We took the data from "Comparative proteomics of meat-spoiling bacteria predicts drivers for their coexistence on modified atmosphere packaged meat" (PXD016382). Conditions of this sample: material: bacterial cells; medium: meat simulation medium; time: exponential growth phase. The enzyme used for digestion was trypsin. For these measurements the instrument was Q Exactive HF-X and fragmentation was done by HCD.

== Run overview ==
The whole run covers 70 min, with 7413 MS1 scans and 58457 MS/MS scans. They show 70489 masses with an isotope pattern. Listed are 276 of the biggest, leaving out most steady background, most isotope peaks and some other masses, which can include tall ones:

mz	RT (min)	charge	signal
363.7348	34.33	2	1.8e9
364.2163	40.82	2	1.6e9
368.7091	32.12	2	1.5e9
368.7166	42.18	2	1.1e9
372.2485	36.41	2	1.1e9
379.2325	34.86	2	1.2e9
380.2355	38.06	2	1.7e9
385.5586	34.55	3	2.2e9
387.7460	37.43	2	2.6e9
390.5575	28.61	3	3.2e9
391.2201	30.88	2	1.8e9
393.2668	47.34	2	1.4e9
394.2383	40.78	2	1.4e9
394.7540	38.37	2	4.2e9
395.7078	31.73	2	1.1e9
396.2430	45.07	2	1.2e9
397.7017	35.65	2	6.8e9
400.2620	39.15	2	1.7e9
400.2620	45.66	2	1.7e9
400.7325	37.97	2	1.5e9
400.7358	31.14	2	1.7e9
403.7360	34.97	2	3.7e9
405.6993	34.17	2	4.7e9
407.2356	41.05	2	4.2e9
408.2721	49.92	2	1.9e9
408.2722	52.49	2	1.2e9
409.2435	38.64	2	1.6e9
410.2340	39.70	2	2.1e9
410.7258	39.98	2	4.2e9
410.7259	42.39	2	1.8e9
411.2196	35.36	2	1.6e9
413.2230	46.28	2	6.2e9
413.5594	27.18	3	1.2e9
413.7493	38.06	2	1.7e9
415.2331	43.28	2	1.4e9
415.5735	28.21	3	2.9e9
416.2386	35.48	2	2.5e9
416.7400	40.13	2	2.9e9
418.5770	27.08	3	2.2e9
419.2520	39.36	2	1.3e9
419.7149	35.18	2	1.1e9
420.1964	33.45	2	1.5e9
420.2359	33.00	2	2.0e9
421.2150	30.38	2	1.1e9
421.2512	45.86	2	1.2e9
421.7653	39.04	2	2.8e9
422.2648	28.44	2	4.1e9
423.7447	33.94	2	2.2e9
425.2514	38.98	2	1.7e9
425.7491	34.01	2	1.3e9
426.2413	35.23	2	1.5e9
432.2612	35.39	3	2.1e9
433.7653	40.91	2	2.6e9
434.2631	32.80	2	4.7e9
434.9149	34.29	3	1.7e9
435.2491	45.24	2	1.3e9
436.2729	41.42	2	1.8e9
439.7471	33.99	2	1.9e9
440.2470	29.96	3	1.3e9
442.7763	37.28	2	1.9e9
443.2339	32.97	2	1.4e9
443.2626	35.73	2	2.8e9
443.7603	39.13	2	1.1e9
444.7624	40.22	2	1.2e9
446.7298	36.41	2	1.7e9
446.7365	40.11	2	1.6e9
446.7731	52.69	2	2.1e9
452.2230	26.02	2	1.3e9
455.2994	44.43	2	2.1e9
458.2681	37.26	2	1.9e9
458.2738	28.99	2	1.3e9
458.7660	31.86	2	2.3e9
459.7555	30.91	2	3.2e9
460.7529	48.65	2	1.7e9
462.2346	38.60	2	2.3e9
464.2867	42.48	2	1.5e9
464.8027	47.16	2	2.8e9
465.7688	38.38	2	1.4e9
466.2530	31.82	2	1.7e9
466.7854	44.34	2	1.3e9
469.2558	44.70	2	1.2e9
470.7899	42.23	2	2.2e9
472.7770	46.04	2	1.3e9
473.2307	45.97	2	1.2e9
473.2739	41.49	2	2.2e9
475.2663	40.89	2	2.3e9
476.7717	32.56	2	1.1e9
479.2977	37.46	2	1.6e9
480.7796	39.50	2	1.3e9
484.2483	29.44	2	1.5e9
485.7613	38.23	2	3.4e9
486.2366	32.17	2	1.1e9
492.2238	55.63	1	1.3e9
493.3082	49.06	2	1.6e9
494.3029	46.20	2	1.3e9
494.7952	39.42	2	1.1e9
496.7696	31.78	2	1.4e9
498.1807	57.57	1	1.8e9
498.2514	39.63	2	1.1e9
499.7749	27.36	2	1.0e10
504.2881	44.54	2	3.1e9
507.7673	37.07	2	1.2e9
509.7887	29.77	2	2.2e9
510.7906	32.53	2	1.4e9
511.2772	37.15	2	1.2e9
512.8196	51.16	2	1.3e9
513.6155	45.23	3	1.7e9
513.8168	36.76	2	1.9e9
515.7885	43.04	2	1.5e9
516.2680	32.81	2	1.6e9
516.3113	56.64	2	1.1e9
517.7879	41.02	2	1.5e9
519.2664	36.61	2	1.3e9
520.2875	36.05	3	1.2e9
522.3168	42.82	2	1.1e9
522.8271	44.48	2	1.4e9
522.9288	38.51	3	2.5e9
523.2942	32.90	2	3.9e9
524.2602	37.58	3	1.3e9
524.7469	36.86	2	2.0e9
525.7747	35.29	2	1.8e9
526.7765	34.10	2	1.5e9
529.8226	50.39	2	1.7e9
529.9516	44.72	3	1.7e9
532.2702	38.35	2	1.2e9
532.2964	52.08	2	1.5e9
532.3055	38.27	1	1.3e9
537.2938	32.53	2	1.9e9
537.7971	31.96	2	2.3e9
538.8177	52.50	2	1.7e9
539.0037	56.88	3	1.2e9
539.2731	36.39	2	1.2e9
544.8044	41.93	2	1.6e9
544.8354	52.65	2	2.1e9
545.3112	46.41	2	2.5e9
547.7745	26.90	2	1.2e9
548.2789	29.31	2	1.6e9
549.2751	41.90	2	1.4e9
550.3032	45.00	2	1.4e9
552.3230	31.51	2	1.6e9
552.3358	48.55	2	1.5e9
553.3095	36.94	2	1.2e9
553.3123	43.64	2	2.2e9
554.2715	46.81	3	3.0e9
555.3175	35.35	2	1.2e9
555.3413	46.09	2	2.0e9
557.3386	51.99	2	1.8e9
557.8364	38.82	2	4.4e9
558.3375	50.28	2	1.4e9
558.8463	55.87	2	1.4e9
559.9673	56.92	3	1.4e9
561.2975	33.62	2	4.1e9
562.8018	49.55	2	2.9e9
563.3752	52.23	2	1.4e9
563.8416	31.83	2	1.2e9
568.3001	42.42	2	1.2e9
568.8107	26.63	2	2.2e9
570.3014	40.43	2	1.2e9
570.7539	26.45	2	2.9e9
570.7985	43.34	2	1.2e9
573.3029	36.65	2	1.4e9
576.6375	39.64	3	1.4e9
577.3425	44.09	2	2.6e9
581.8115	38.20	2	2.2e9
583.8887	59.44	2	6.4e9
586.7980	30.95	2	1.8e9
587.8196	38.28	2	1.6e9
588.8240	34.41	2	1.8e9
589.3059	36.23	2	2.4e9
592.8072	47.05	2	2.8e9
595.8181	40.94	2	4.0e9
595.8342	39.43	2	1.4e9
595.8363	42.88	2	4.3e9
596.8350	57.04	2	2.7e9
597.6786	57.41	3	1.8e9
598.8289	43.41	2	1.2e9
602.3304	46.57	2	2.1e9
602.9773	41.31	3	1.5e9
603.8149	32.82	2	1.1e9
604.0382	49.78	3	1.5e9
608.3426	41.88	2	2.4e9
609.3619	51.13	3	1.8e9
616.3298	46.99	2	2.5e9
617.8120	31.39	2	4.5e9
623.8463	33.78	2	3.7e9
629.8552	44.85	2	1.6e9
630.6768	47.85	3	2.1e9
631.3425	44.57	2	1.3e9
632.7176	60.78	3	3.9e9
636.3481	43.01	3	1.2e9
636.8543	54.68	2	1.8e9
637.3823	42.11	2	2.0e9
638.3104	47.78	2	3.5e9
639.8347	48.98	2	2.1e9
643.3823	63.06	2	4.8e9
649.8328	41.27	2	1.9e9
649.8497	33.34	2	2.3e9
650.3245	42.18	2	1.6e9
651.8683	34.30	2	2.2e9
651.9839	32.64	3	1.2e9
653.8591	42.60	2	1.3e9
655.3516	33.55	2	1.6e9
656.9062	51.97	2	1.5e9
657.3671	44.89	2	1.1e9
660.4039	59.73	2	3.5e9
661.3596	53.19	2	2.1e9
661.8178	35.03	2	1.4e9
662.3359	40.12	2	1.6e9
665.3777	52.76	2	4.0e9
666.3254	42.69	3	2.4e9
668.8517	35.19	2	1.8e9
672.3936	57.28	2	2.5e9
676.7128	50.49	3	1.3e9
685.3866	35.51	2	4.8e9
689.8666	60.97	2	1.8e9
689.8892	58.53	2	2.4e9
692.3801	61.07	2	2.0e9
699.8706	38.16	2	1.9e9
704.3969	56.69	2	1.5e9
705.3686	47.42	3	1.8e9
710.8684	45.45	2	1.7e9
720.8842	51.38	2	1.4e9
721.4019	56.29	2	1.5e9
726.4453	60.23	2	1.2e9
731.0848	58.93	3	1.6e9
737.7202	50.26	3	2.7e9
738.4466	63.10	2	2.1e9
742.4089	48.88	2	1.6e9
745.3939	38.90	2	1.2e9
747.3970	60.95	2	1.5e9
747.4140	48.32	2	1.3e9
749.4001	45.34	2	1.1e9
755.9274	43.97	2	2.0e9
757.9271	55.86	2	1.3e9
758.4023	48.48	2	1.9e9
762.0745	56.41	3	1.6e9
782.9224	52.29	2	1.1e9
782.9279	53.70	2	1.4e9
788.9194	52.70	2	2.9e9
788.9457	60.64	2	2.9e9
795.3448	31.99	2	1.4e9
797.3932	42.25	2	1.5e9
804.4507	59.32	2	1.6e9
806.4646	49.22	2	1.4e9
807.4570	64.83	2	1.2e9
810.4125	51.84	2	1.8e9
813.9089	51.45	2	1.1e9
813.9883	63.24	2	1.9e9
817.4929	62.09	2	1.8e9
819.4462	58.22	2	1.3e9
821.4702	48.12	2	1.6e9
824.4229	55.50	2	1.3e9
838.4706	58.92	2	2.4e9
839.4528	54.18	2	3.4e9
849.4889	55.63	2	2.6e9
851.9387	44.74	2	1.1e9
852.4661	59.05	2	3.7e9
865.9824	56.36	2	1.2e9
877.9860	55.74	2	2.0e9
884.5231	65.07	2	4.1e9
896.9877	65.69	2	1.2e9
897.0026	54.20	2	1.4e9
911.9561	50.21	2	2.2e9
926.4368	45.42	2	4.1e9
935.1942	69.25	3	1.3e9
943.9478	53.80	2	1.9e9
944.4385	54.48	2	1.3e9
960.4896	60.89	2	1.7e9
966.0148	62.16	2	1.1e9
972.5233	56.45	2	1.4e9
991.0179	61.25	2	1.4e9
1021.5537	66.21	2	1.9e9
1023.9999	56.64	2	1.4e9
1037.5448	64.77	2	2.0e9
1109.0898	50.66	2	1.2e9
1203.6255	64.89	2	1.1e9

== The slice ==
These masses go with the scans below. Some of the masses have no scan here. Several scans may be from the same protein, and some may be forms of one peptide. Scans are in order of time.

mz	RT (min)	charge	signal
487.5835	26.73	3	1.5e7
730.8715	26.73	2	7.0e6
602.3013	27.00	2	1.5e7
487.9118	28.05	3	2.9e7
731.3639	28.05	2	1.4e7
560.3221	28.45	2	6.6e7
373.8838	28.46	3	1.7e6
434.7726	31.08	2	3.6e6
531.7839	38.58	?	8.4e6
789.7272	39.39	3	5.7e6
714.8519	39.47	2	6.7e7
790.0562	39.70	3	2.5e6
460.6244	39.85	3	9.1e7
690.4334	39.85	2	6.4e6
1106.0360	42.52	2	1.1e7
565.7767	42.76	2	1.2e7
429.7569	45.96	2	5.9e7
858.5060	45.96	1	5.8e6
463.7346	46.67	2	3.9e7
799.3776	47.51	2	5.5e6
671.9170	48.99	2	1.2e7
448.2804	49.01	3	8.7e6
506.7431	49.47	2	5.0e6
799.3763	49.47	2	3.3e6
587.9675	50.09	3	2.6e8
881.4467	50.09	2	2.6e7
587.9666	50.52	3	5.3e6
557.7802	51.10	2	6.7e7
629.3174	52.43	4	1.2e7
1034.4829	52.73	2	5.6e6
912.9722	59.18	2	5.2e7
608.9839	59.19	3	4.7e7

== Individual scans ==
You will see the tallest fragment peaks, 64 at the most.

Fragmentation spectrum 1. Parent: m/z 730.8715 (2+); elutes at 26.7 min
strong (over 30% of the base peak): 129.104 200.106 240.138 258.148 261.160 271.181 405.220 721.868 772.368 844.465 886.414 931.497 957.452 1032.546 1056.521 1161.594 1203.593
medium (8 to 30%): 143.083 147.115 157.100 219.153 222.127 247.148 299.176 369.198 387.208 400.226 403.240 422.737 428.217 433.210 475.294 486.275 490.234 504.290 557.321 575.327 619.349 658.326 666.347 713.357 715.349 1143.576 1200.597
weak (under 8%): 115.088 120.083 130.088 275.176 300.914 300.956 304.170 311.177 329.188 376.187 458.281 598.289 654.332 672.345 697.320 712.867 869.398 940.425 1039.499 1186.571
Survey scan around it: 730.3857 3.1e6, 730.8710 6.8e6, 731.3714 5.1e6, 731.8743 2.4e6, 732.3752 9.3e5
Candidate sequences: {"EKFVANGGPAGGDGGK": "very high, 99%"}
Explained peaks: 147.12 = y(1) +K, 261.16 = y(3) +GG, 376.19 = y(4) +D, 433.21 = y(5) +G, 490.23 = y(6) +G, 658.33 = y(8) +PA, 715.35 = y(9) +G, 772.37 = y(10) +G, 886.41 = y(11) +N, 957.45 = y(12) +A, 1056.52 = y(13) +V, 1203.59 = y(14) +F, 666.35 = y(15)^2+ +K, 258.15 = b(2) +EK, 405.22 = b(3) +F, 504.29 = b(4) +V, 575.33 = b(5) +A, 129.10 = y(1)-H2O, 130.09 = y(1)-NH3, 940.43 = y(12)-NH3, 1039.50 = y(13)-NH3, 1186.57 = y(14)-NH3, 240.14 = b(2)-H2O, 387.21 = b(3)-H2O, 486.28 = b(4)-H2O, 557.32 = b(5)-H2O, 672.35 = b(6)-NH3, 721.87 = precursor-H2O^2+, 219.15 = FV-CO internal, 247.15 = FV internal, 120.08 = immonium F
Likely interfering peptide: AAGVETSPQGSTVQK, 2+, precursor 730.39. Ions: 143.08 = b(2), 200.11 = b(3), 275.18 = y(2), 299.18 = b(4), 428.22 = b(5), 475.29 = y(4), 619.35 = y(6), 713.36 = b(8), 844.47 = y(8), 931.50 = y(9), 1032.55 = y(10), 1161.59 = y(11)

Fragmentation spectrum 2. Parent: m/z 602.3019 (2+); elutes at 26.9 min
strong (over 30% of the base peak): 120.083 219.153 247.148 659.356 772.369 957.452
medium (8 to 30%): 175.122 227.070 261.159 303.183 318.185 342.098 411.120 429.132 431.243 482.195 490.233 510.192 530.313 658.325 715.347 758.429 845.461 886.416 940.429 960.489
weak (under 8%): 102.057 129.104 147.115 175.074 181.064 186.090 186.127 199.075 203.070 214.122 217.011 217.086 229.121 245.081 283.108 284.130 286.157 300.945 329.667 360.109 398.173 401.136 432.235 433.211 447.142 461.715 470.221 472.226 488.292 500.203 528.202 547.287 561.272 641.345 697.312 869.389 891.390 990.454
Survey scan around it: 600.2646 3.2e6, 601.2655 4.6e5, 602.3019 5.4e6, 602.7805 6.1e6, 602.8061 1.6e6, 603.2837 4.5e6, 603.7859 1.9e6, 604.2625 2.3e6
Relative to scan 1, this peptide measures about 257.14 Da lighter. Shared peaks include that scan's y(3), y(5), y(6), y(8), y(9), y(10), y(11) and y(12). Moved by the same mass: scan 1's b(4) to 247.15 (b(2) here), b(5) to 318.19 (b(3) here).
Candidate sequences: {"FVANGGPAGGDGGK": "very high, 99%"}
Explained peaks: 147.12 = y(1) +K, 261.16 = y(3) +GG, 433.21 = y(5) +GD, 490.23 = y(6) +G, 561.27 = y(7) +A, 658.33 = y(8) +P, 329.67 = y(8)^2+, 715.35 = y(9) +G, 772.37 = y(10) +G, 886.42 = y(11) +N, 957.45 = y(12) +A, 247.15 = b(2) +FV, 318.19 = b(3) +A, 432.24 = b(4) +N, 129.10 = y(1)-H2O, 186.13 = y(2)-H2O, 869.39 = y(11)-NH3, 940.43 = y(12)-NH3, 470.22 = y(12)-H2O^2+, 472.23 = b(5)-NH3, 219.15 = a(2), 186.09 = AN internal, 398.17 = PAGGD internal, 120.08 = immonium F
Likely interfering peptide: EDDSVEVQQR, 2+, precursor 602.78. Ions: 175.12 = y(1), 245.08 = b(2), 303.18 = y(2), 360.11 = b(3), 431.24 = y(3), 447.14 = b(4), 530.31 = y(4), 659.36 = y(5), 758.43 = y(6), 845.46 = y(7), 960.49 = y(8)

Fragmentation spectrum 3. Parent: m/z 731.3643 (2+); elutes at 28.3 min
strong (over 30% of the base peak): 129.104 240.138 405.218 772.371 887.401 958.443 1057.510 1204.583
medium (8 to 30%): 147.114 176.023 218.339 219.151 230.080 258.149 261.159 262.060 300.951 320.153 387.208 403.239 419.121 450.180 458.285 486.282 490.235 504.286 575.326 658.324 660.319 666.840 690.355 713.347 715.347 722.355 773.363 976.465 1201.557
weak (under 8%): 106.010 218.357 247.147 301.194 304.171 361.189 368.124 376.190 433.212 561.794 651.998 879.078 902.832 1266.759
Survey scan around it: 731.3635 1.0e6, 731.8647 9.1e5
Against scan 1, the neutral mass is about 0.99 Da heavier. Recurring here: that scan's y(1), y(3), y(4), y(5), y(6), y(8), y(9) and y(10). Shifted by that mass, divided by the ion's charge: that scan's y(11) to 887.40, y(12) to 958.44, y(13) to 1057.51, y(14) to 1204.58, y(15)^2+ to 666.84.
Candidate sequences: {"EKFVAN(+0.98)GGPAGGDGGK": "very high, 99%"}
Explained peaks: 147.11 = y(1) +K, 261.16 = y(3) +GG, 376.19 = y(4) +D, 433.21 = y(5) +G, 490.24 = y(6) +G, 658.32 = y(8) +PA, 715.35 = y(9) +G, 772.37 = y(10) +G, 887.40 = y(11) +N(+0.98), 958.44 = y(12) +A, 1057.51 = y(13) +V, 1204.58 = y(14) +F, 666.84 = y(15)^2+ +K, 258.15 = b(2) +EK, 405.22 = b(3) +F, 504.29 = b(4) +V, 575.33 = b(5) +A, 690.36 = b(6) +N(+0.98), 1201.56 = b(13), 129.10 = y(1)-H2O, 240.14 = b(2)-H2O, 387.21 = b(3)-H2O, 486.28 = b(4)-H2O, 722.36 = precursor-H2O^2+, 219.15 = FV-CO internal, 230.08 = N(+0.98)GG internal, 247.15 = FV internal

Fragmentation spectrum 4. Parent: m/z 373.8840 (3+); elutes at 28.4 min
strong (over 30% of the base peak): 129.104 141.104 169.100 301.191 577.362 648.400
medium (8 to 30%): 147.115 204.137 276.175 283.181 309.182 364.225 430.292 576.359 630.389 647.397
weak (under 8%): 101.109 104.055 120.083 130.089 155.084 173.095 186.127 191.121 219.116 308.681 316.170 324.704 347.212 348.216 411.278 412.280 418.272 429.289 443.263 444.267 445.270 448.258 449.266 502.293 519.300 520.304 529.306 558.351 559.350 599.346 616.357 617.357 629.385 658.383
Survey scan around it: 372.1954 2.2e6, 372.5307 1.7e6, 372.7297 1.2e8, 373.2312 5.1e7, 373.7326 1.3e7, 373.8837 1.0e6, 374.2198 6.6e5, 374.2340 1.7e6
Candidate sequences: {"KVQSMQSALK": "high, 90%"}
Explained peaks: 147.12 = y(1) +K, 418.27 = y(4) +SAL, 443.26 = b(4), 529.31 = y(5)-NH3, 101.11 = a(1), 104.06 = immonium M

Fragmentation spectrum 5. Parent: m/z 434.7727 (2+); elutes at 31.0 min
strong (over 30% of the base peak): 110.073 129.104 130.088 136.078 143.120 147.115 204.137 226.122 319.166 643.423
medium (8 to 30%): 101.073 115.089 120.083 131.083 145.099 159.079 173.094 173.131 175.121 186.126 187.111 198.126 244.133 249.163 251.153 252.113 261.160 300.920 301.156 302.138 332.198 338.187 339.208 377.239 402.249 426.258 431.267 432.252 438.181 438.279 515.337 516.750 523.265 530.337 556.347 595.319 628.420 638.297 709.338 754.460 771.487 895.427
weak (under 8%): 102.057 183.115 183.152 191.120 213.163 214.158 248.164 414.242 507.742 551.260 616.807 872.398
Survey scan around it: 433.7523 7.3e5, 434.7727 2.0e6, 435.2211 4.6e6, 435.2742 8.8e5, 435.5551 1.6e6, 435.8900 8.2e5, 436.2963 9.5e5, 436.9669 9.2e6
Candidate sequences: {"PQIVVANK": "very high, 99%"}
Explained peaks: 147.12 = y(1) +K, 261.16 = y(2) +N, 332.20 = y(3) +A, 431.27 = y(4) +V, 530.34 = y(5) +V, 643.42 = y(6) +I, 771.49 = y(7) +Q, 226.12 = b(2) +PQ, 339.21 = b(3) +I, 438.28 = b(4) +V, 129.10 = y(1)-H2O, 130.09 = y(1)-NH3, 244.13 = y(2)-NH3, 414.24 = y(4)-NH3, 754.46 = y(7)-NH3, 198.13 = a(2), 426.26 = precursor-NH3^2+, 101.07 = immonium Q

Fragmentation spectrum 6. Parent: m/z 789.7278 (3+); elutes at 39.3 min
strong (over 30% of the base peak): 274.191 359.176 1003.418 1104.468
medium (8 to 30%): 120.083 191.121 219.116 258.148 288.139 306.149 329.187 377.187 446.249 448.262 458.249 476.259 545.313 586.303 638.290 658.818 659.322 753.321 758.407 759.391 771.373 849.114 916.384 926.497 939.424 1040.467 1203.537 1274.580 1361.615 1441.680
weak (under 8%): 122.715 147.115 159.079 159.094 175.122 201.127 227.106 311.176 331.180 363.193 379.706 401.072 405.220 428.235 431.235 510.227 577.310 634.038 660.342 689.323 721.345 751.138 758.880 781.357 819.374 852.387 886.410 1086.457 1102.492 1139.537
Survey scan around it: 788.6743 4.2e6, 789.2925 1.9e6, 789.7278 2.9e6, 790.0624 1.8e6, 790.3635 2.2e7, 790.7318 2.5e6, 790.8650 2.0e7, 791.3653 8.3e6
Candidate sequences: {"RFATPANPAPEISENGEPGQER": "high, 90%"}
Explained peaks: 175.12 = y(1) +R, 586.30 = y(5), 886.41 = y(8) +NGE, 1102.49 = y(10) +SE, 1441.68 = y(13) +PEI, 721.35 = y(13)^2+, 758.41 = b(7), 379.71 = b(7)^2+, 428.24 = b(8)^2+ +P, 926.50 = b(9) +A, 120.08 = immonium F
Likely interfering peptide: AFSAVTSYDGAM(+15.99)TDK, 2+, precursor 790.36. Ions: 147.12 = y(1), 219.12 = b(2), 306.15 = b(3), 363.19 = y(3), 377.19 = b(4), 476.26 = b(5), 510.23 = y(4), 577.31 = b(6), 638.29 = y(6), 753.32 = y(7), 916.38 = y(8), 1003.42 = y(9), 1104.47 = y(10), 1203.54 = y(11), 1274.58 = y(12), 1361.62 = y(13)

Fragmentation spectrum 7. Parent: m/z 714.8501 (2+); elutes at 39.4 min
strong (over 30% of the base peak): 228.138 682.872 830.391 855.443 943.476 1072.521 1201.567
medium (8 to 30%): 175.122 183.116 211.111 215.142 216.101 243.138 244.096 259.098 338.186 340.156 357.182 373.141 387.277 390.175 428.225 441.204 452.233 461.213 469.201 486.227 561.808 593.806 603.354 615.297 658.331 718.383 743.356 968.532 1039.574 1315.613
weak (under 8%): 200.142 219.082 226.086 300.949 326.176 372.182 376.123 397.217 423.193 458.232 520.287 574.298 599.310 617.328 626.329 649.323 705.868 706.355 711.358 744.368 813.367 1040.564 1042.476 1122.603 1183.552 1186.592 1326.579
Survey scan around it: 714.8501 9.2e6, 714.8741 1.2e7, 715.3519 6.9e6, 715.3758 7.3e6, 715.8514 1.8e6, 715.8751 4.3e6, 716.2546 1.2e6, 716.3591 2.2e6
Candidate sequences: {"INEELSQYNYR": "very high, 99%"}
Explained peaks: 175.12 = y(1) +R, 338.19 = y(2) +Y, 452.23 = y(3) +N, 615.30 = y(4) +Y, 743.36 = y(5) +Q, 372.18 = y(5)^2+, 830.39 = y(6) +S, 943.48 = y(7) +L, 1072.52 = y(8) +E, 1201.57 = y(9) +E, 1315.61 = y(10) +N, 228.14 = b(2) +IN, 357.18 = b(3) +E, 486.23 = b(4) +E, 599.31 = b(5) +L, 813.37 = y(6)-NH3, 1183.55 = y(9)-H2O, 211.11 = b(2)-NH3, 340.16 = b(3)-NH3, 469.20 = b(4)-NH3, 200.14 = a(2), 458.23 = a(4), 216.10 = SQ internal, 226.09 = NE-H2O internal, 244.10 = NE internal, 259.10 = EE internal, 373.14 = NEE internal
Likely interfering peptide: IEM(+15.99)ALHDTDVLR, 2+, precursor 714.87. Ions: 243.14 = b(2), 387.28 = y(3), 390.18 = b(3), 461.21 = b(4), 574.30 = b(5), 603.35 = y(5), 711.36 = b(6), 718.38 = y(6), 855.44 = y(7), 968.53 = y(8), 1039.57 = y(9)

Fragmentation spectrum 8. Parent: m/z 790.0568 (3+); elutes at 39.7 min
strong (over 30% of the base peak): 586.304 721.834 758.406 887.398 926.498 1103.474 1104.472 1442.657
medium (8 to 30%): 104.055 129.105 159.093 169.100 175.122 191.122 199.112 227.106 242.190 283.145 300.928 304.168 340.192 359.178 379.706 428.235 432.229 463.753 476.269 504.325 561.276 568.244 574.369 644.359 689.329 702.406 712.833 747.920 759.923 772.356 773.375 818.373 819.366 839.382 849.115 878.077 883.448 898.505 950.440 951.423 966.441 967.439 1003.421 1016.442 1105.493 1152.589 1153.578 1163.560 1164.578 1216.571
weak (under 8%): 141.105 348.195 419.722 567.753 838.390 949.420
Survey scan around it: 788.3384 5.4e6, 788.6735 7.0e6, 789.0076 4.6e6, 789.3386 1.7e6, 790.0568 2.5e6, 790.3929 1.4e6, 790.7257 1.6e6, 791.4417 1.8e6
Against scan 6, this peptide measures about 0.99 Da heavier. Recurring here: that scan's b(7), b(7)^2+, b(8)^2+, b(9), y(1) and y(5). Moved by the same mass, divided by the ion's charge: scan 6's y(8) to 887.40, y(10) to 1103.47, y(13) to 1442.66, y(13)^2+ to 721.83.
Candidate sequences: {"RFATPANPAPEISEN(+0.98)GEPGQER": "very high, 99%"}
Explained peaks: 175.12 = y(1) +R, 304.17 = y(2) +E, 432.23 = y(3) +Q, 586.30 = y(5) +PG, 887.40 = y(8) +N(+0.98)GE, 1016.44 = y(9) +E, 1103.47 = y(10) +S, 1216.57 = y(11) +I, 1442.66 = y(13) +PE, 721.83 = y(13)^2+, 476.27 = b(4), 644.36 = b(6) +PA, 758.41 = b(7) +N, 379.71 = b(7)^2+, 428.24 = b(8)^2+ +P, 926.50 = b(9) +A, 463.75 = b(9)^2+, 1152.59 = b(11) +PE, 712.83 = y(13)-H2O^2+, 419.72 = b(8)-NH3^2+, 898.51 = a(9), 141.11 = PA-CO internal, 169.10 = PA internal, 199.11 = TP internal, 227.11 = PE internal, 283.15 = PAN internal, 340.19 = PEI internal, 1104.47 = y(10) M+1

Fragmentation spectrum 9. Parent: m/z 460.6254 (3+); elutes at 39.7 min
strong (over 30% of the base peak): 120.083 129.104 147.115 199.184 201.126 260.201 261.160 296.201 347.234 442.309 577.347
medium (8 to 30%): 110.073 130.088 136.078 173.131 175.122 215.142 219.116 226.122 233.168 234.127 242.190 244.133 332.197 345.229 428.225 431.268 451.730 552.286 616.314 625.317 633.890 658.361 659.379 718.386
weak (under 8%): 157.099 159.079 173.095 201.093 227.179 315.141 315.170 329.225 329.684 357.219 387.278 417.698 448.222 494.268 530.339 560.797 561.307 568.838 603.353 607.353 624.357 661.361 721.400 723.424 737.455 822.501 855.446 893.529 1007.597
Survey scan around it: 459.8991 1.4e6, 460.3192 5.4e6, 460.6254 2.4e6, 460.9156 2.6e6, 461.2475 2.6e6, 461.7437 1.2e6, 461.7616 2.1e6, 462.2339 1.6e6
Against scan 5, the neutral mass is about 511.32 Da heavier. Shared peaks include that scan's y(1), y(2), y(3), y(4) and y(5).
Candidate sequences: {"LLERPQIVVANK": "very high, 99%"}
Explained peaks: 147.12 = y(1) +K, 261.16 = y(2) +N, 332.20 = y(3) +A, 431.27 = y(4) +V, 530.34 = y(5) +V, 577.35 = y(10)^2+, 633.89 = y(11)^2+ +L, 227.18 = b(2) +LL, 129.10 = y(1)-H2O, 130.09 = y(1)-NH3, 244.13 = y(2)-NH3, 315.17 = y(3)-NH3, 568.84 = y(10)-NH3^2+, 199.18 = a(2)

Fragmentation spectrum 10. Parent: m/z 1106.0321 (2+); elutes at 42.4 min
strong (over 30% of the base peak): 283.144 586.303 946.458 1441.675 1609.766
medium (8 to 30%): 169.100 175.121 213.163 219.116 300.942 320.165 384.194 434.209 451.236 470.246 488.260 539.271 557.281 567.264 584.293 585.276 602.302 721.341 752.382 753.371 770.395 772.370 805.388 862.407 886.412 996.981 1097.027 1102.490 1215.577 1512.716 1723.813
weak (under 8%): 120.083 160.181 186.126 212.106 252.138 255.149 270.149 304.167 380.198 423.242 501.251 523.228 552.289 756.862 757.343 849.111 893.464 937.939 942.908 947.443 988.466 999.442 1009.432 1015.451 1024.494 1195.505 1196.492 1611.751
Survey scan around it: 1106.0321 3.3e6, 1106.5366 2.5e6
Compared with scan 6, the neutral mass is about 156.11 Da lighter. Shared peaks include scan 6's y(1), y(5), y(8), y(10), y(13) and y(13)^2+. Shifted by that mass: that scan's b(7) to 602.30 (b(6) here), b(9) to 770.40 (b(8) here).
Candidate sequences: {"FATPANPAPEISENGEPGQER": "very high, 99%"}
Explained peaks: 175.12 = y(1) +R, 304.17 = y(2) +E, 586.30 = y(5) +PGQ, 772.37 = y(7) +GE, 886.41 = y(8) +N, 1015.45 = y(9) +E, 1102.49 = y(10) +S, 1215.58 = y(11) +I, 1441.68 = y(13) +PE, 721.34 = y(13)^2+, 1512.72 = y(14) +A, 756.86 = y(14)^2+, 1609.77 = y(15) +P, 805.39 = y(15)^2+, 1723.81 = y(16) +N, 862.41 = y(16)^2+, 946.46 = y(18)^2+ +PA, 996.98 = y(19)^2+ +T, 219.12 = b(2) +FA, 320.17 = b(3) +T, 488.26 = b(5) +PA, 602.30 = b(6) +N, 770.40 = b(8) +PA, 937.94 = y(18)-NH3^2+, 988.47 = y(19)-NH3^2+, 470.25 = b(5)-H2O, 584.29 = b(6)-H2O, 585.28 = b(6)-NH3, 752.38 = b(8)-H2O, 753.37 = b(8)-NH3, 1097.03 = precursor-H2O^2+, 169.10 = PA internal, 212.11 = NP internal, 252.14 = ATP-H2O internal, 270.15 = ATP internal, 283.14 = PAN internal, 380.20 = PANP internal, 384.19 = TPAN internal, 451.24 = PANPA internal, 120.08 = immonium F

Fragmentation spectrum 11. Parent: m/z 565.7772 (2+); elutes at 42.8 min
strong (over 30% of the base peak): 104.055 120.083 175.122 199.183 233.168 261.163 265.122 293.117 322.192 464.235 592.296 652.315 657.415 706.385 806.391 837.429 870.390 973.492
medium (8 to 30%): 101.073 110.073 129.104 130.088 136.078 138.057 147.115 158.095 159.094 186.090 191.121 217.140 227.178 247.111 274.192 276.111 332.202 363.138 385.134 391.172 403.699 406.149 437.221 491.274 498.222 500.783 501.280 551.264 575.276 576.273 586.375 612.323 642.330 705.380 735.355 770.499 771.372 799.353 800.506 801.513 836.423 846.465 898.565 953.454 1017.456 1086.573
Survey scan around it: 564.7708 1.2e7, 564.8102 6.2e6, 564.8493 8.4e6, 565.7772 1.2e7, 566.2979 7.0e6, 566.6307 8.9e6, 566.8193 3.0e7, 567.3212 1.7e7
Candidate sequences: {"LFAM(+15.99)TNFDR": "very high, 99%"}
Explained peaks: 175.12 = y(1) +R, 437.22 = y(3) +FD, 551.26 = y(4) +N, 652.32 = y(5) +T, 799.35 = y(6) +M(+15.99), 870.39 = y(7) +A, 1017.46 = y(8) +F, 261.16 = b(2) +LF, 332.20 = b(3) +A, 158.10 = y(1)-NH3, 735.36 = y(6)-CH4SO, 391.17 = y(6)-H2O^2+, 806.39 = y(7)-CH4SO, 233.17 = a(2), 363.14 = M(+15.99)TN internal, 104.06 = immonium M, 120.08 = immonium F
Likely interfering peptide: EYMIQSMAR, 2+, precursor 564.77. Ions: 293.12 = b(2), 464.24 = y(4), 592.30 = y(5), 705.38 = y(6), 836.42 = y(7)

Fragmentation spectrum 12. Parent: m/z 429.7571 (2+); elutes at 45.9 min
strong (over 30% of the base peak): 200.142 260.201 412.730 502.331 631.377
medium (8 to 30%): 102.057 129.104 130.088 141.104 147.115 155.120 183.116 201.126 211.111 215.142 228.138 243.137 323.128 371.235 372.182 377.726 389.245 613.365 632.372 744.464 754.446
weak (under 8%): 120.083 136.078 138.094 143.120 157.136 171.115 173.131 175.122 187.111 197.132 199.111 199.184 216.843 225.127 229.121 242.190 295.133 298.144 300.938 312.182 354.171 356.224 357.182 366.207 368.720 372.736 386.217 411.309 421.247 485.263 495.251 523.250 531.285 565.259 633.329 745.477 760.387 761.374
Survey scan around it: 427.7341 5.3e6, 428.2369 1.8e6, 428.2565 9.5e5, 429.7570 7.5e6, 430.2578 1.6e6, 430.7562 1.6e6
Candidate sequences: {"NLELELK": "very high, 99%"}
Explained peaks: 147.12 = y(1) +K, 260.20 = y(2) +L, 389.25 = y(3) +E, 502.33 = y(4) +L, 631.38 = y(5) +E, 744.46 = y(6) +L, 372.74 = y(6)^2+, 228.14 = b(2) +NL, 357.18 = b(3) +E, 129.10 = y(1)-H2O, 130.09 = y(1)-NH3, 242.19 = y(2)-H2O, 371.24 = y(3)-H2O, 613.37 = y(5)-H2O, 211.11 = b(2)-NH3, 200.14 = a(2), 421.25 = precursor-NH3^2+, 215.14 = LE-CO internal, 225.13 = LE-H2O internal, 243.14 = LE internal, 354.17 = ELE-H2O internal, 356.22 = LEL internal, 372.18 = ELE internal, 102.06 = immonium E

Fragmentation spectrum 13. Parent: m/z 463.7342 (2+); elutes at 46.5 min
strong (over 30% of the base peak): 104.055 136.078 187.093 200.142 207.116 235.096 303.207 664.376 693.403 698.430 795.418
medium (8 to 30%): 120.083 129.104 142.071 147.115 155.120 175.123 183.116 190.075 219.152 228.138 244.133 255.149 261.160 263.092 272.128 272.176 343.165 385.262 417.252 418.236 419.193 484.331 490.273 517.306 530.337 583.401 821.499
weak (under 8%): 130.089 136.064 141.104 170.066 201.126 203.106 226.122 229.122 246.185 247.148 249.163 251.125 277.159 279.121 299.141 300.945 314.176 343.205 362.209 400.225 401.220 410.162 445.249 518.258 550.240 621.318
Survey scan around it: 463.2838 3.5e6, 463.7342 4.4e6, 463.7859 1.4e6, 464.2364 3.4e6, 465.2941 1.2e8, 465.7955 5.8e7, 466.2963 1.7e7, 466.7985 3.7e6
Candidate sequences: {"MMFVDGVK": "very high, 99%"}
Explained peaks: 147.12 = y(1) +K, 246.19 = y(2) +V, 303.21 = y(3) +G, 418.24 = y(4) +D, 517.31 = y(5) +V, 664.38 = y(6) +F, 795.42 = y(7) +M, 263.09 = b(2) +MM, 410.16 = b(3) +F, 129.10 = y(1)-H2O, 130.09 = y(1)-NH3, 400.23 = y(4)-H2O, 235.10 = a(2), 272.13 = VDG internal, 104.06 = immonium M, 120.08 = immonium F
Likely interfering peptide: NIDVVIPR, 2+, precursor 463.28. Ions: 175.12 = y(1), 228.14 = b(2), 272.18 = y(2), 343.17 = b(3), 385.26 = y(3), 484.33 = y(4), 583.40 = y(5), 698.43 = y(6)

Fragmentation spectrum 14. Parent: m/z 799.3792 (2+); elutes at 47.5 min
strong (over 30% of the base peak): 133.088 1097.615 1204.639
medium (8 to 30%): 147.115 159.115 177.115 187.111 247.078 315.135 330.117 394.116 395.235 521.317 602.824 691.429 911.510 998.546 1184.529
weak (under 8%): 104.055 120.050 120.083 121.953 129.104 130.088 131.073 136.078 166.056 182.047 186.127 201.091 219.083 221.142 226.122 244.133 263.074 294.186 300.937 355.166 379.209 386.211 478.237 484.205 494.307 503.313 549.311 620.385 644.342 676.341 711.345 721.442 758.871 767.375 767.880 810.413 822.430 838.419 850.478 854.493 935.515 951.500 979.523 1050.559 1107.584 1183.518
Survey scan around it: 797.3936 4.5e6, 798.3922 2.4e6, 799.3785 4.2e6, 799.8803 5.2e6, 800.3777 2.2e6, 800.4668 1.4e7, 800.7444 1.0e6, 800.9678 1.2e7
Candidate sequences: {"MDM(+15.99)PGAEENLVTFK": "high, 95%"}
Explained peaks: 147.12 = y(1) +K, 294.19 = y(2) +F, 395.24 = y(3) +T, 494.31 = y(4) +V, 721.44 = y(6) +NL, 850.48 = y(7) +E, 979.52 = y(8) +E, 1050.56 = y(9) +A, 1107.58 = y(10) +G, 1204.64 = y(11) +P, 602.82 = y(11)^2+, 676.34 = y(12)^2+ +M(+15.99), 247.08 = b(2) +MD, 394.12 = b(3) +M(+15.99), 129.10 = y(1)-H2O, 130.09 = y(1)-NH3, 644.34 = y(12)-CH4SO^2+, 330.12 = b(3)-CH4SO, 219.08 = a(2), 767.38 = precursor-CH4SO^2+, 226.12 = PGA internal, 355.17 = PGAE internal, 104.06 = immonium M, 120.08 = immonium F, 767.88 = precursor-CH4SO^2+ M+1

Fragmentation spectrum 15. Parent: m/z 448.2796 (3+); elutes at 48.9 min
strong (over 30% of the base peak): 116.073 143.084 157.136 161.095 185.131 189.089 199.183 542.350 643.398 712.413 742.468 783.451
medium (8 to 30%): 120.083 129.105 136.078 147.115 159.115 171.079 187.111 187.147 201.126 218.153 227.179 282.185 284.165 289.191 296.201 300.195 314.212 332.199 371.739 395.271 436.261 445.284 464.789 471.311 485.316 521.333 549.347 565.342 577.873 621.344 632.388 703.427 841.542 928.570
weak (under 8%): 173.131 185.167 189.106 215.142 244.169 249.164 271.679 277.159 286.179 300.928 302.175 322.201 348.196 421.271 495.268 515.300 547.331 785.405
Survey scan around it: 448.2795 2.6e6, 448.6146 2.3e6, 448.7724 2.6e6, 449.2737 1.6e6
Candidate sequences: {"STLLSVVTAARPK": "very high, 99%"}
Explained peaks: 147.12 = y(1) +K, 244.17 = y(2) +P, 471.31 = y(4) +AR, 542.35 = y(5) +A, 271.68 = y(5)^2+, 643.40 = y(6) +T, 322.20 = y(6)^2+, 742.47 = y(7) +V, 371.74 = y(7)^2+, 841.54 = y(8) +V, 421.27 = y(8)^2+, 928.57 = y(9) +S, 464.79 = y(9)^2+, 521.33 = y(10)^2+ +L, 577.87 = y(11)^2+ +L, 189.09 = b(2) +ST, 302.18 = b(3) +L, 129.11 = y(1)-H2O, 171.08 = b(2)-H2O, 284.17 = b(3)-H2O, 161.10 = a(2), 143.08 = AA internal, 159.12 = SV-CO internal, 173.13 = LS-CO internal, 187.11 = SV internal, 187.15 = TL-CO internal, 199.18 = LL-CO internal, 201.13 = LS internal, 215.14 = TL internal, 227.18 = LL internal, 282.19 = LSV-H2O internal, 286.18 = SVV internal, 296.20 = LLS-H2O internal, 300.20 = LSV internal, 314.21 = LLS internal
Likely interfering peptide: IAYLFAAK, 2+, precursor 448.77. Ions: 185.13 = b(2), 218.15 = y(2), 289.19 = y(3), 348.20 = b(3), 436.26 = y(4), 549.35 = y(5), 712.41 = y(6), 783.45 = y(7)

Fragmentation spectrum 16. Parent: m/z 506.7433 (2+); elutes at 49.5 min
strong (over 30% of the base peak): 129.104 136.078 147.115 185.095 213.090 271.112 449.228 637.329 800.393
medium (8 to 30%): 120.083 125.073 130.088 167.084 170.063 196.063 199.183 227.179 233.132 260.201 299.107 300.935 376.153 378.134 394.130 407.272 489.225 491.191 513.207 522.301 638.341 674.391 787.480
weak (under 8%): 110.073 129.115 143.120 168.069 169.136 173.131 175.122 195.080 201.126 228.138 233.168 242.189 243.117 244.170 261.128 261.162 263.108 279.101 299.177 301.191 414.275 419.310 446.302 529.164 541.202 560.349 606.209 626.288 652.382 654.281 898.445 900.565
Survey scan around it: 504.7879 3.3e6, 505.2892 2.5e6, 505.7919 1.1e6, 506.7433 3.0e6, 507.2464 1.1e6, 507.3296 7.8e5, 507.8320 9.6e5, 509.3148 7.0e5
Candidate sequences: {"DPYDDFLK": "very high, 99%"}
Explained peaks: 147.12 = y(1) +K, 260.20 = y(2) +L, 407.27 = y(3) +F, 522.30 = y(4) +D, 637.33 = y(5) +D, 800.39 = y(6) +Y, 449.23 = y(7)^2+ +P, 213.09 = b(2) +DP, 376.15 = b(3) +Y, 606.21 = b(5) +DD, 129.10 = y(1)-H2O, 130.09 = y(1)-NH3, 242.19 = y(2)-H2O, 195.08 = b(2)-H2O, 185.10 = a(2), 233.13 = PY-CO internal, 233.17 = FL-CO internal, 261.13 = PY internal, 261.16 = FL internal, 263.11 = DF internal, 279.10 = YD internal, 378.13 = DDF internal, 394.13 = YDD internal, 541.20 = YDDF internal, 120.08 = immonium F, 136.08 = immonium Y
Likely interfering peptide: LLLNALQTK, 2+, precursor 507.33. Ions: 227.18 = b(2), 560.35 = y(5), 674.39 = y(6), 787.48 = y(7), 900.57 = y(8)

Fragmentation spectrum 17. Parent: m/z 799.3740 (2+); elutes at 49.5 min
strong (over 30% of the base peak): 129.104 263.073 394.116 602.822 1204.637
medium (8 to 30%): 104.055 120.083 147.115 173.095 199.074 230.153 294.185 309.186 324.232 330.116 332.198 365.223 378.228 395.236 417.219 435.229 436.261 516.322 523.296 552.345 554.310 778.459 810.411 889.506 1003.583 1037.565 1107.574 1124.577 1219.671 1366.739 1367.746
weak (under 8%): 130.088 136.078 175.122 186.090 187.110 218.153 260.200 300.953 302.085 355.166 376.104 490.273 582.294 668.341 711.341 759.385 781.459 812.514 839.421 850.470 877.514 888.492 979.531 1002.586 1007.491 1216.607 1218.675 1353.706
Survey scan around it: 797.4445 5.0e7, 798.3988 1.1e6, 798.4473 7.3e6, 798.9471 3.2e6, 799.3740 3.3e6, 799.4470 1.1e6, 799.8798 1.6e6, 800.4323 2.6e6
Same precursor as scan 14, but 2 min later. A modification may sit on another residue here, which would move the fragments between the two sites. The peaks in common include scan 14's y(1), y(2), y(3), y(7), y(8), y(10), y(11) and y(11)^2+.
Candidate sequences: {"M(+15.99)DMPGAEENLVTFK": "high, 90%"}
Explained peaks: 147.12 = y(1) +K, 294.19 = y(2) +F, 395.24 = y(3) +T, 850.47 = y(7), 979.53 = y(8) +E, 1107.57 = y(10) +GA, 1204.64 = y(11) +P, 602.82 = y(11)^2+, 668.34 = y(12)^2+ +M, 263.07 = b(2) +M(+15.99)D, 394.12 = b(3) +M, 129.10 = y(1)-H2O, 130.09 = y(1)-NH3, 199.07 = b(2)-CH4SO, 330.12 = b(3)-CH4SO, 376.10 = b(3)-H2O, 355.17 = PGAE internal, 104.06 = immonium M, 120.08 = immonium F

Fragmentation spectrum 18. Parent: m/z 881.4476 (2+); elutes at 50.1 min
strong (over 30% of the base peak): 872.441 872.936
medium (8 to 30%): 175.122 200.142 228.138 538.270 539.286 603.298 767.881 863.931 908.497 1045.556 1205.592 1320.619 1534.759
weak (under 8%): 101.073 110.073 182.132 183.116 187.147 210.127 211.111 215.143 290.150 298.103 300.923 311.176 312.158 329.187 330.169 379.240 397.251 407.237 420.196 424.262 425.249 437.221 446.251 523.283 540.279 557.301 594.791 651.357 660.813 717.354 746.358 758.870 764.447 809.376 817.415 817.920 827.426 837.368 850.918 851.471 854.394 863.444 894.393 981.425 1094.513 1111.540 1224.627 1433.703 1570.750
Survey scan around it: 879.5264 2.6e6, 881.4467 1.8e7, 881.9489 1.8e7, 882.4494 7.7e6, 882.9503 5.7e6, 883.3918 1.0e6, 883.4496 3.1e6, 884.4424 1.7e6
Candidate sequences: {"QVTLDC(+57.02)HGSLLTFDR": "very high, 99%"}
Explained peaks: 175.12 = y(1) +R, 290.15 = y(2) +D, 437.22 = y(3) +F, 538.27 = y(4) +T, 651.36 = y(5) +L, 764.45 = y(6) +L, 851.47 = y(7) +S, 908.50 = y(8) +G, 1045.56 = y(9) +H, 523.28 = y(9)^2+, 1205.59 = y(10) +C(+57.02), 603.30 = y(10)^2+, 1320.62 = y(11) +D, 660.81 = y(11)^2+, 1433.70 = y(12) +L, 717.35 = y(12)^2+, 1534.76 = y(13) +T, 767.88 = y(13)^2+, 817.42 = y(14)^2+ +V, 228.14 = b(2) +QV, 329.19 = b(3) +T, 557.30 = b(5) +LD, 854.39 = b(7) +C(+57.02)H, 1111.54 = b(10) +GSL, 1224.63 = b(11) +L, 420.20 = y(3)-NH3, 594.79 = y(10)-NH3^2+, 758.87 = y(13)-H2O^2+, 210.13 = b(2)-H2O, 211.11 = b(2)-NH3, 311.18 = b(3)-H2O, 312.16 = b(3)-NH3, 424.26 = b(4)-H2O, 425.25 = b(4)-NH3, 539.29 = b(5)-H2O, 540.28 = b(5)-NH3, 837.37 = b(7)-NH3, 894.39 = b(8)-NH3, 981.43 = b(9)-NH3, 1094.51 = b(10)-NH3, 1570.75 = b(14)-NH3, 101.07 = a(1), 200.14 = a(2), 872.44 = precursor-H2O^2+, 872.94 = precursor-NH3^2+, 187.15 = TL-CO internal, 215.14 = TL internal, 298.10 = C(+57.02)H internal, 330.17 = TLD internal, 110.07 = immonium H, 817.92 = y(14)^2+ M+1

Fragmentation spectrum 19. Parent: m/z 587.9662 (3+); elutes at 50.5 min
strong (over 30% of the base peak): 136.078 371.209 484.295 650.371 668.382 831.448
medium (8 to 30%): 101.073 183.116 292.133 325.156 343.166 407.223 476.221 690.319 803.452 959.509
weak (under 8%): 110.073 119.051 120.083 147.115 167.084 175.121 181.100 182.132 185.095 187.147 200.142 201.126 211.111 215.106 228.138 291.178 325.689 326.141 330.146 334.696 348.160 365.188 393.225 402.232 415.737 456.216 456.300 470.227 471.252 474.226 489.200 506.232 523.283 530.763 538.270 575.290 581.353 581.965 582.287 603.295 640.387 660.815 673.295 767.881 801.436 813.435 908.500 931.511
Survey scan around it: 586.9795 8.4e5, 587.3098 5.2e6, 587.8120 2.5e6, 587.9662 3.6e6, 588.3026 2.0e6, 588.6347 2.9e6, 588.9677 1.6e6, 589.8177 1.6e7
Same neutral mass as scan 18, in a different charge state and at about the same time. The peaks in common include scan 18's b(2), y(1), y(4), y(8), y(9)^2+, y(10)^2+, y(11)^2+ and y(13)^2+.
Candidate sequences: {"QVTLDC(+57.02)HGSLLTFDR": "high, 90%"}
Explained peaks: 175.12 = y(1) +R, 538.27 = y(4) +TFD, 908.50 = y(8), 523.28 = y(9)^2+ +H, 603.30 = y(10)^2+ +C(+57.02), 660.82 = y(11)^2+ +D, 767.88 = y(13)^2+ +TL, 228.14 = b(2) +QV, 456.22 = b(8)^2+, 211.11 = b(2)-NH3, 101.07 = a(1), 200.14 = a(2), 581.97 = precursor-H2O^3+, 582.29 = precursor-NH3^3+, 110.07 = immonium H, 120.08 = immonium F

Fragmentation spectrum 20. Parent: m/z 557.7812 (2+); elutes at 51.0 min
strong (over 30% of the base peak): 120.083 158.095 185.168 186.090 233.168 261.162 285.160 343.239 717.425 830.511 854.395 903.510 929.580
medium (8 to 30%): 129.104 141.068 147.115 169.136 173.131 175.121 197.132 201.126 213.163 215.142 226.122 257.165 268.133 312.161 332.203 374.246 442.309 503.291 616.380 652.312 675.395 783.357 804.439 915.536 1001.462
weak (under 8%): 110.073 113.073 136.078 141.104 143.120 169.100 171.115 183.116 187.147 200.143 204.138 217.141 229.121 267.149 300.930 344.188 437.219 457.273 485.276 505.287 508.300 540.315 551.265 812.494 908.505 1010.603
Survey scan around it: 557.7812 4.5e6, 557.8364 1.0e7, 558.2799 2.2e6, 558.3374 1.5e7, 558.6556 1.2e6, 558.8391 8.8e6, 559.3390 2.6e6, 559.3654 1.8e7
Compared with scan 11, this peptide measures about 15.99 Da lighter. Recurring here: that scan's b(2), b(3), y(1), y(3), y(4) and y(5). Moved by the same mass: that scan's y(6) to 783.36, y(7) to 854.40, y(8) to 1001.46.
Candidate sequences: {"LFAMTNFDR": "very high, 99%"}
Explained peaks: 175.12 = y(1) +R, 437.22 = y(3) +FD, 551.27 = y(4) +N, 652.31 = y(5) +T, 783.36 = y(6) +M, 854.40 = y(7) +A, 1001.46 = y(8) +F, 261.16 = b(2) +LF, 332.20 = b(3) +A, 158.10 = y(1)-NH3, 233.17 = a(2), 120.08 = immonium F
Likely interfering peptide: NAVLTLELGGK, 2+, precursor 557.84. Ions: 147.12 = y(1), 186.09 = b(2), 204.14 = y(2), 285.16 = b(3), 374.25 = y(4), 503.29 = y(5), 616.38 = y(6), 717.43 = y(7), 830.51 = y(8), 929.58 = y(9)

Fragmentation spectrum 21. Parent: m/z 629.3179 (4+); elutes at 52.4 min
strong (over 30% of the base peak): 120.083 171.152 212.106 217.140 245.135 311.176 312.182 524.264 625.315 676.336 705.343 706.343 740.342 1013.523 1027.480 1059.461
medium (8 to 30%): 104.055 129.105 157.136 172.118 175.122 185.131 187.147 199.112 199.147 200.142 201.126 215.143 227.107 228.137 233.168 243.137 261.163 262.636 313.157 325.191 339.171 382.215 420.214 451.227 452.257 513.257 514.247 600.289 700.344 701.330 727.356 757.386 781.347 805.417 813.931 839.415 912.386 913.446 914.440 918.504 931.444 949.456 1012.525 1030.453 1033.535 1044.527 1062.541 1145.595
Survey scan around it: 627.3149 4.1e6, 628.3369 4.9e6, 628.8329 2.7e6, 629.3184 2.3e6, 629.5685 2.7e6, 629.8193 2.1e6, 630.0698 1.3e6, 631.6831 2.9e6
Candidate sequences: {"IADYHFTTLTPNLGMVDTPDHR": "very high, 99%"}
Explained peaks: 175.12 = y(1) +R, 312.18 = y(2) +H, 524.26 = y(4) +PD, 262.64 = y(4)^2+, 625.32 = y(5) +T, 740.34 = y(6) +D, 839.42 = y(7) +V, 420.21 = y(7)^2+, 1027.48 = y(9) +GM, 514.25 = y(9)^2+, 676.34 = y(12)^2+ +PNL, 451.23 = y(12)^3+, 185.13 = b(2) +IA, 600.29 = b(5) +DYH, 949.46 = b(8) +FTT, 1062.54 = b(9) +L, 1044.53 = b(19)^2+, 931.44 = b(8)-H2O, 157.14 = a(2), 313.16 = TPN internal, 325.19 = PNL internal, 382.22 = PNLG internal, 513.26 = PNLGM internal, 104.06 = immonium M, 120.08 = immonium F

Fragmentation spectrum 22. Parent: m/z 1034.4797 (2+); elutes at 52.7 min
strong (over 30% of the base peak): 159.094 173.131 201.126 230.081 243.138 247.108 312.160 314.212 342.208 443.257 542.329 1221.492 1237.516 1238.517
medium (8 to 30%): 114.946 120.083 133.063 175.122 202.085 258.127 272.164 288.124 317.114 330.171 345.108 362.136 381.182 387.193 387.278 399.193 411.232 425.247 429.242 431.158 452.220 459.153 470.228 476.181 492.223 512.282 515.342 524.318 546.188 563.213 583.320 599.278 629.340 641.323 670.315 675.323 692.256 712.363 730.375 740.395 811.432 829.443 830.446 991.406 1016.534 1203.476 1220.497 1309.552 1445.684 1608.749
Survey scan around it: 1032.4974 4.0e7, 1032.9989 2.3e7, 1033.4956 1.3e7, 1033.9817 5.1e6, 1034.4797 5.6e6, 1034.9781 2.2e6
Candidate sequences: {"TVLEVSEAPVDSFESNDNN selected as M+2": "very high, 99%"}
Explained peaks: 133.06 = y(1) +N, 247.11 = y(2) +N, 362.14 = y(3) +D, 476.18 = y(4) +N, 563.21 = y(5) +S, 692.26 = y(6) +E, 1237.52 = y(11), 201.13 = b(2) +TV, 314.21 = b(3) +L, 443.26 = b(4) +E, 542.33 = b(5) +V, 829.44 = b(8) +SEA, 230.08 = y(2)-NH3, 345.11 = y(3)-NH3, 459.15 = y(4)-NH3, 546.19 = y(5)-NH3, 1220.50 = y(11)-NH3, 425.25 = b(4)-H2O, 524.32 = b(5)-H2O, 740.40 = b(7)-H2O, 811.43 = b(8)-H2O, 173.13 = a(2), 202.09 = SN internal, 243.14 = LE internal, 288.12 = SEA internal, 312.16 = PVD internal, 317.11 = SND internal, 342.21 = VLE internal, 387.19 = VSEA internal, 399.19 = PVDS internal, 429.24 = LEVS internal, 431.16 = SNDN internal, 120.08 = immonium F, 830.45 = b(8) M+1, 1221.49 = y(11)-NH3 M+1, 1238.52 = y(11) M+1

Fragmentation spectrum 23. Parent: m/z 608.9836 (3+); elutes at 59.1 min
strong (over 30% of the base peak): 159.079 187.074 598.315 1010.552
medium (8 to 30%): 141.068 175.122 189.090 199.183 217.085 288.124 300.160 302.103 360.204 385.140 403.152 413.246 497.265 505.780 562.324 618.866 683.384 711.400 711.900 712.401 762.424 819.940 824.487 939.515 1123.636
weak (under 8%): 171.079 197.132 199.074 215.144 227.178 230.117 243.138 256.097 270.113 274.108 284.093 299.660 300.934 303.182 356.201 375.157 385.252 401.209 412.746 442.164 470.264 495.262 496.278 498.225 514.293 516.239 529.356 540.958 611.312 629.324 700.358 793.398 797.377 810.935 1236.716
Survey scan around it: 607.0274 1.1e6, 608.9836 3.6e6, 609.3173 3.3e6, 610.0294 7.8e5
Candidate sequences: {"DADTGELLADLITHGQR": "very high, 99%"}
Explained peaks: 175.12 = y(1) +R, 303.18 = y(2) +Q, 360.20 = y(3) +G, 497.27 = y(4) +H, 598.32 = y(5) +T, 299.66 = y(5)^2+, 711.40 = y(6) +I, 356.20 = y(6)^2+, 824.49 = y(7) +L, 412.75 = y(7)^2+, 939.52 = y(8) +D, 470.26 = y(8)^2+, 1010.55 = y(9) +A, 505.78 = y(9)^2+, 1123.64 = y(10) +L, 562.32 = y(10)^2+, 1236.72 = y(11) +L, 618.87 = y(11)^2+, 683.38 = y(12)^2+ +E, 711.90 = y(13)^2+ +G, 762.42 = y(14)^2+ +T, 819.94 = y(15)^2+ +D, 187.07 = b(2) +DA, 302.10 = b(3) +D, 403.15 = b(4) +T, 810.94 = y(15)-H2O^2+, 284.09 = b(3)-H2O, 385.14 = b(4)-H2O, 442.16 = b(5)-H2O, 797.38 = b(8)-H2O, 159.08 = a(2), 274.11 = a(3), 375.16 = a(4), 189.09 = DT-CO internal, 197.13 = IT-H2O internal, 199.07 = DT-H2O internal, 199.18 = LL-CO internal, 215.14 = IT internal, 217.09 = DT internal, 227.18 = LL internal, 243.14 = EL internal, 270.11 = ADT-H2O internal, 288.12 = ADT internal, 300.16 = GEL internal, 401.21 = TGEL internal, 413.25 = GELL internal, 712.40 = y(13)^2+ M+1

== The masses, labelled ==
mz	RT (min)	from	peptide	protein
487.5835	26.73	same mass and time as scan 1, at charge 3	EKFVANGGPAGGDGGK	obgE
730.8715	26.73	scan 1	EKFVANGGPAGGDGGK	obgE
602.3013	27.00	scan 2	FVANGGPAGGDGGK	obgE
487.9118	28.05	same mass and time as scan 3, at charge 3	EKFVAN(+0.98)GGPAGGDGGK	obgE
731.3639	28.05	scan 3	EKFVAN(+0.98)GGPAGGDGGK	obgE
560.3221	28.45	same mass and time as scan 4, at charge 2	KVQSMQSALK	yajC
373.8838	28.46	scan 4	KVQSMQSALK	yajC
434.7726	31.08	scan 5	PQIVVANK	obgE
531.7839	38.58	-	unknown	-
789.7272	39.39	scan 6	RFATPANPAPEISENGEPGQER	obgE
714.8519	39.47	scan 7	INEELSQYNYR	obgE
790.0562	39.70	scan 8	RFATPANPAPEISEN(+0.98)GEPGQER	obgE
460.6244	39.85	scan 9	LLERPQIVVANK	obgE
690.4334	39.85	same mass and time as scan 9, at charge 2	LLERPQIVVANK	obgE
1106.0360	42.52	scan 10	FATPANPAPEISENGEPGQER	obgE
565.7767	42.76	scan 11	LFAM(+15.99)TNFDR	obgE
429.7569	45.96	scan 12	NLELELK	obgE
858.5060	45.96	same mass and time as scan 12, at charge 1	NLELELK	obgE
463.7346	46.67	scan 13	MMFVDGVK	obgE
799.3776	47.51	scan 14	MDM(+15.99)PGAEENLVTFK	obgE
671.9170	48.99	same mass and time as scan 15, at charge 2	STLLSVVTAARPK	obgE
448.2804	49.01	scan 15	STLLSVVTAARPK	obgE
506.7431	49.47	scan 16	DPYDDFLK	obgE
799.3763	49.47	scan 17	M(+15.99)DMPGAEENLVTFK	obgE
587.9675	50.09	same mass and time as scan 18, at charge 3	QVTLDC(+57.02)HGSLLTFDR	yajC
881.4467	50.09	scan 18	QVTLDC(+57.02)HGSLLTFDR	yajC
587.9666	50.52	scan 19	QVTLDC(+57.02)HGSLLTFDR	yajC
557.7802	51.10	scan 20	LFAMTNFDR	obgE
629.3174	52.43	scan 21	IADYHFTTLTPNLGMVDTPDHR	obgE
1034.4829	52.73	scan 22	TVLEVSEAPVDSFESNDNN selected as M+2	yajC
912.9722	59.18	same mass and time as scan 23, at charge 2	DADTGELLADLITHGQR	obgE
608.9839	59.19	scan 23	DADTGELLADLITHGQR	obgE

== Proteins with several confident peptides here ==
- Scans 1, 2, 3, 5, 6, 7, 8, 9, 10, 11, 12, 13, 14, 15, 16, 17, 20, 21 and 23: 15 peptides of GTPase Obg (obgE, A0A2X0QI09). These scans cover residues 1-8, 26-41, 98-114, 129-157, 173-207, 254-298 and 378-386 of its 428 residues.
- Scans 4, 18, 19 and 22: 3 peptides of Component of the preprotein translocase (yajC, A0A291BVQ8). These scans cover residues 28-37, 59-73 and 78-96 of its 96 residues.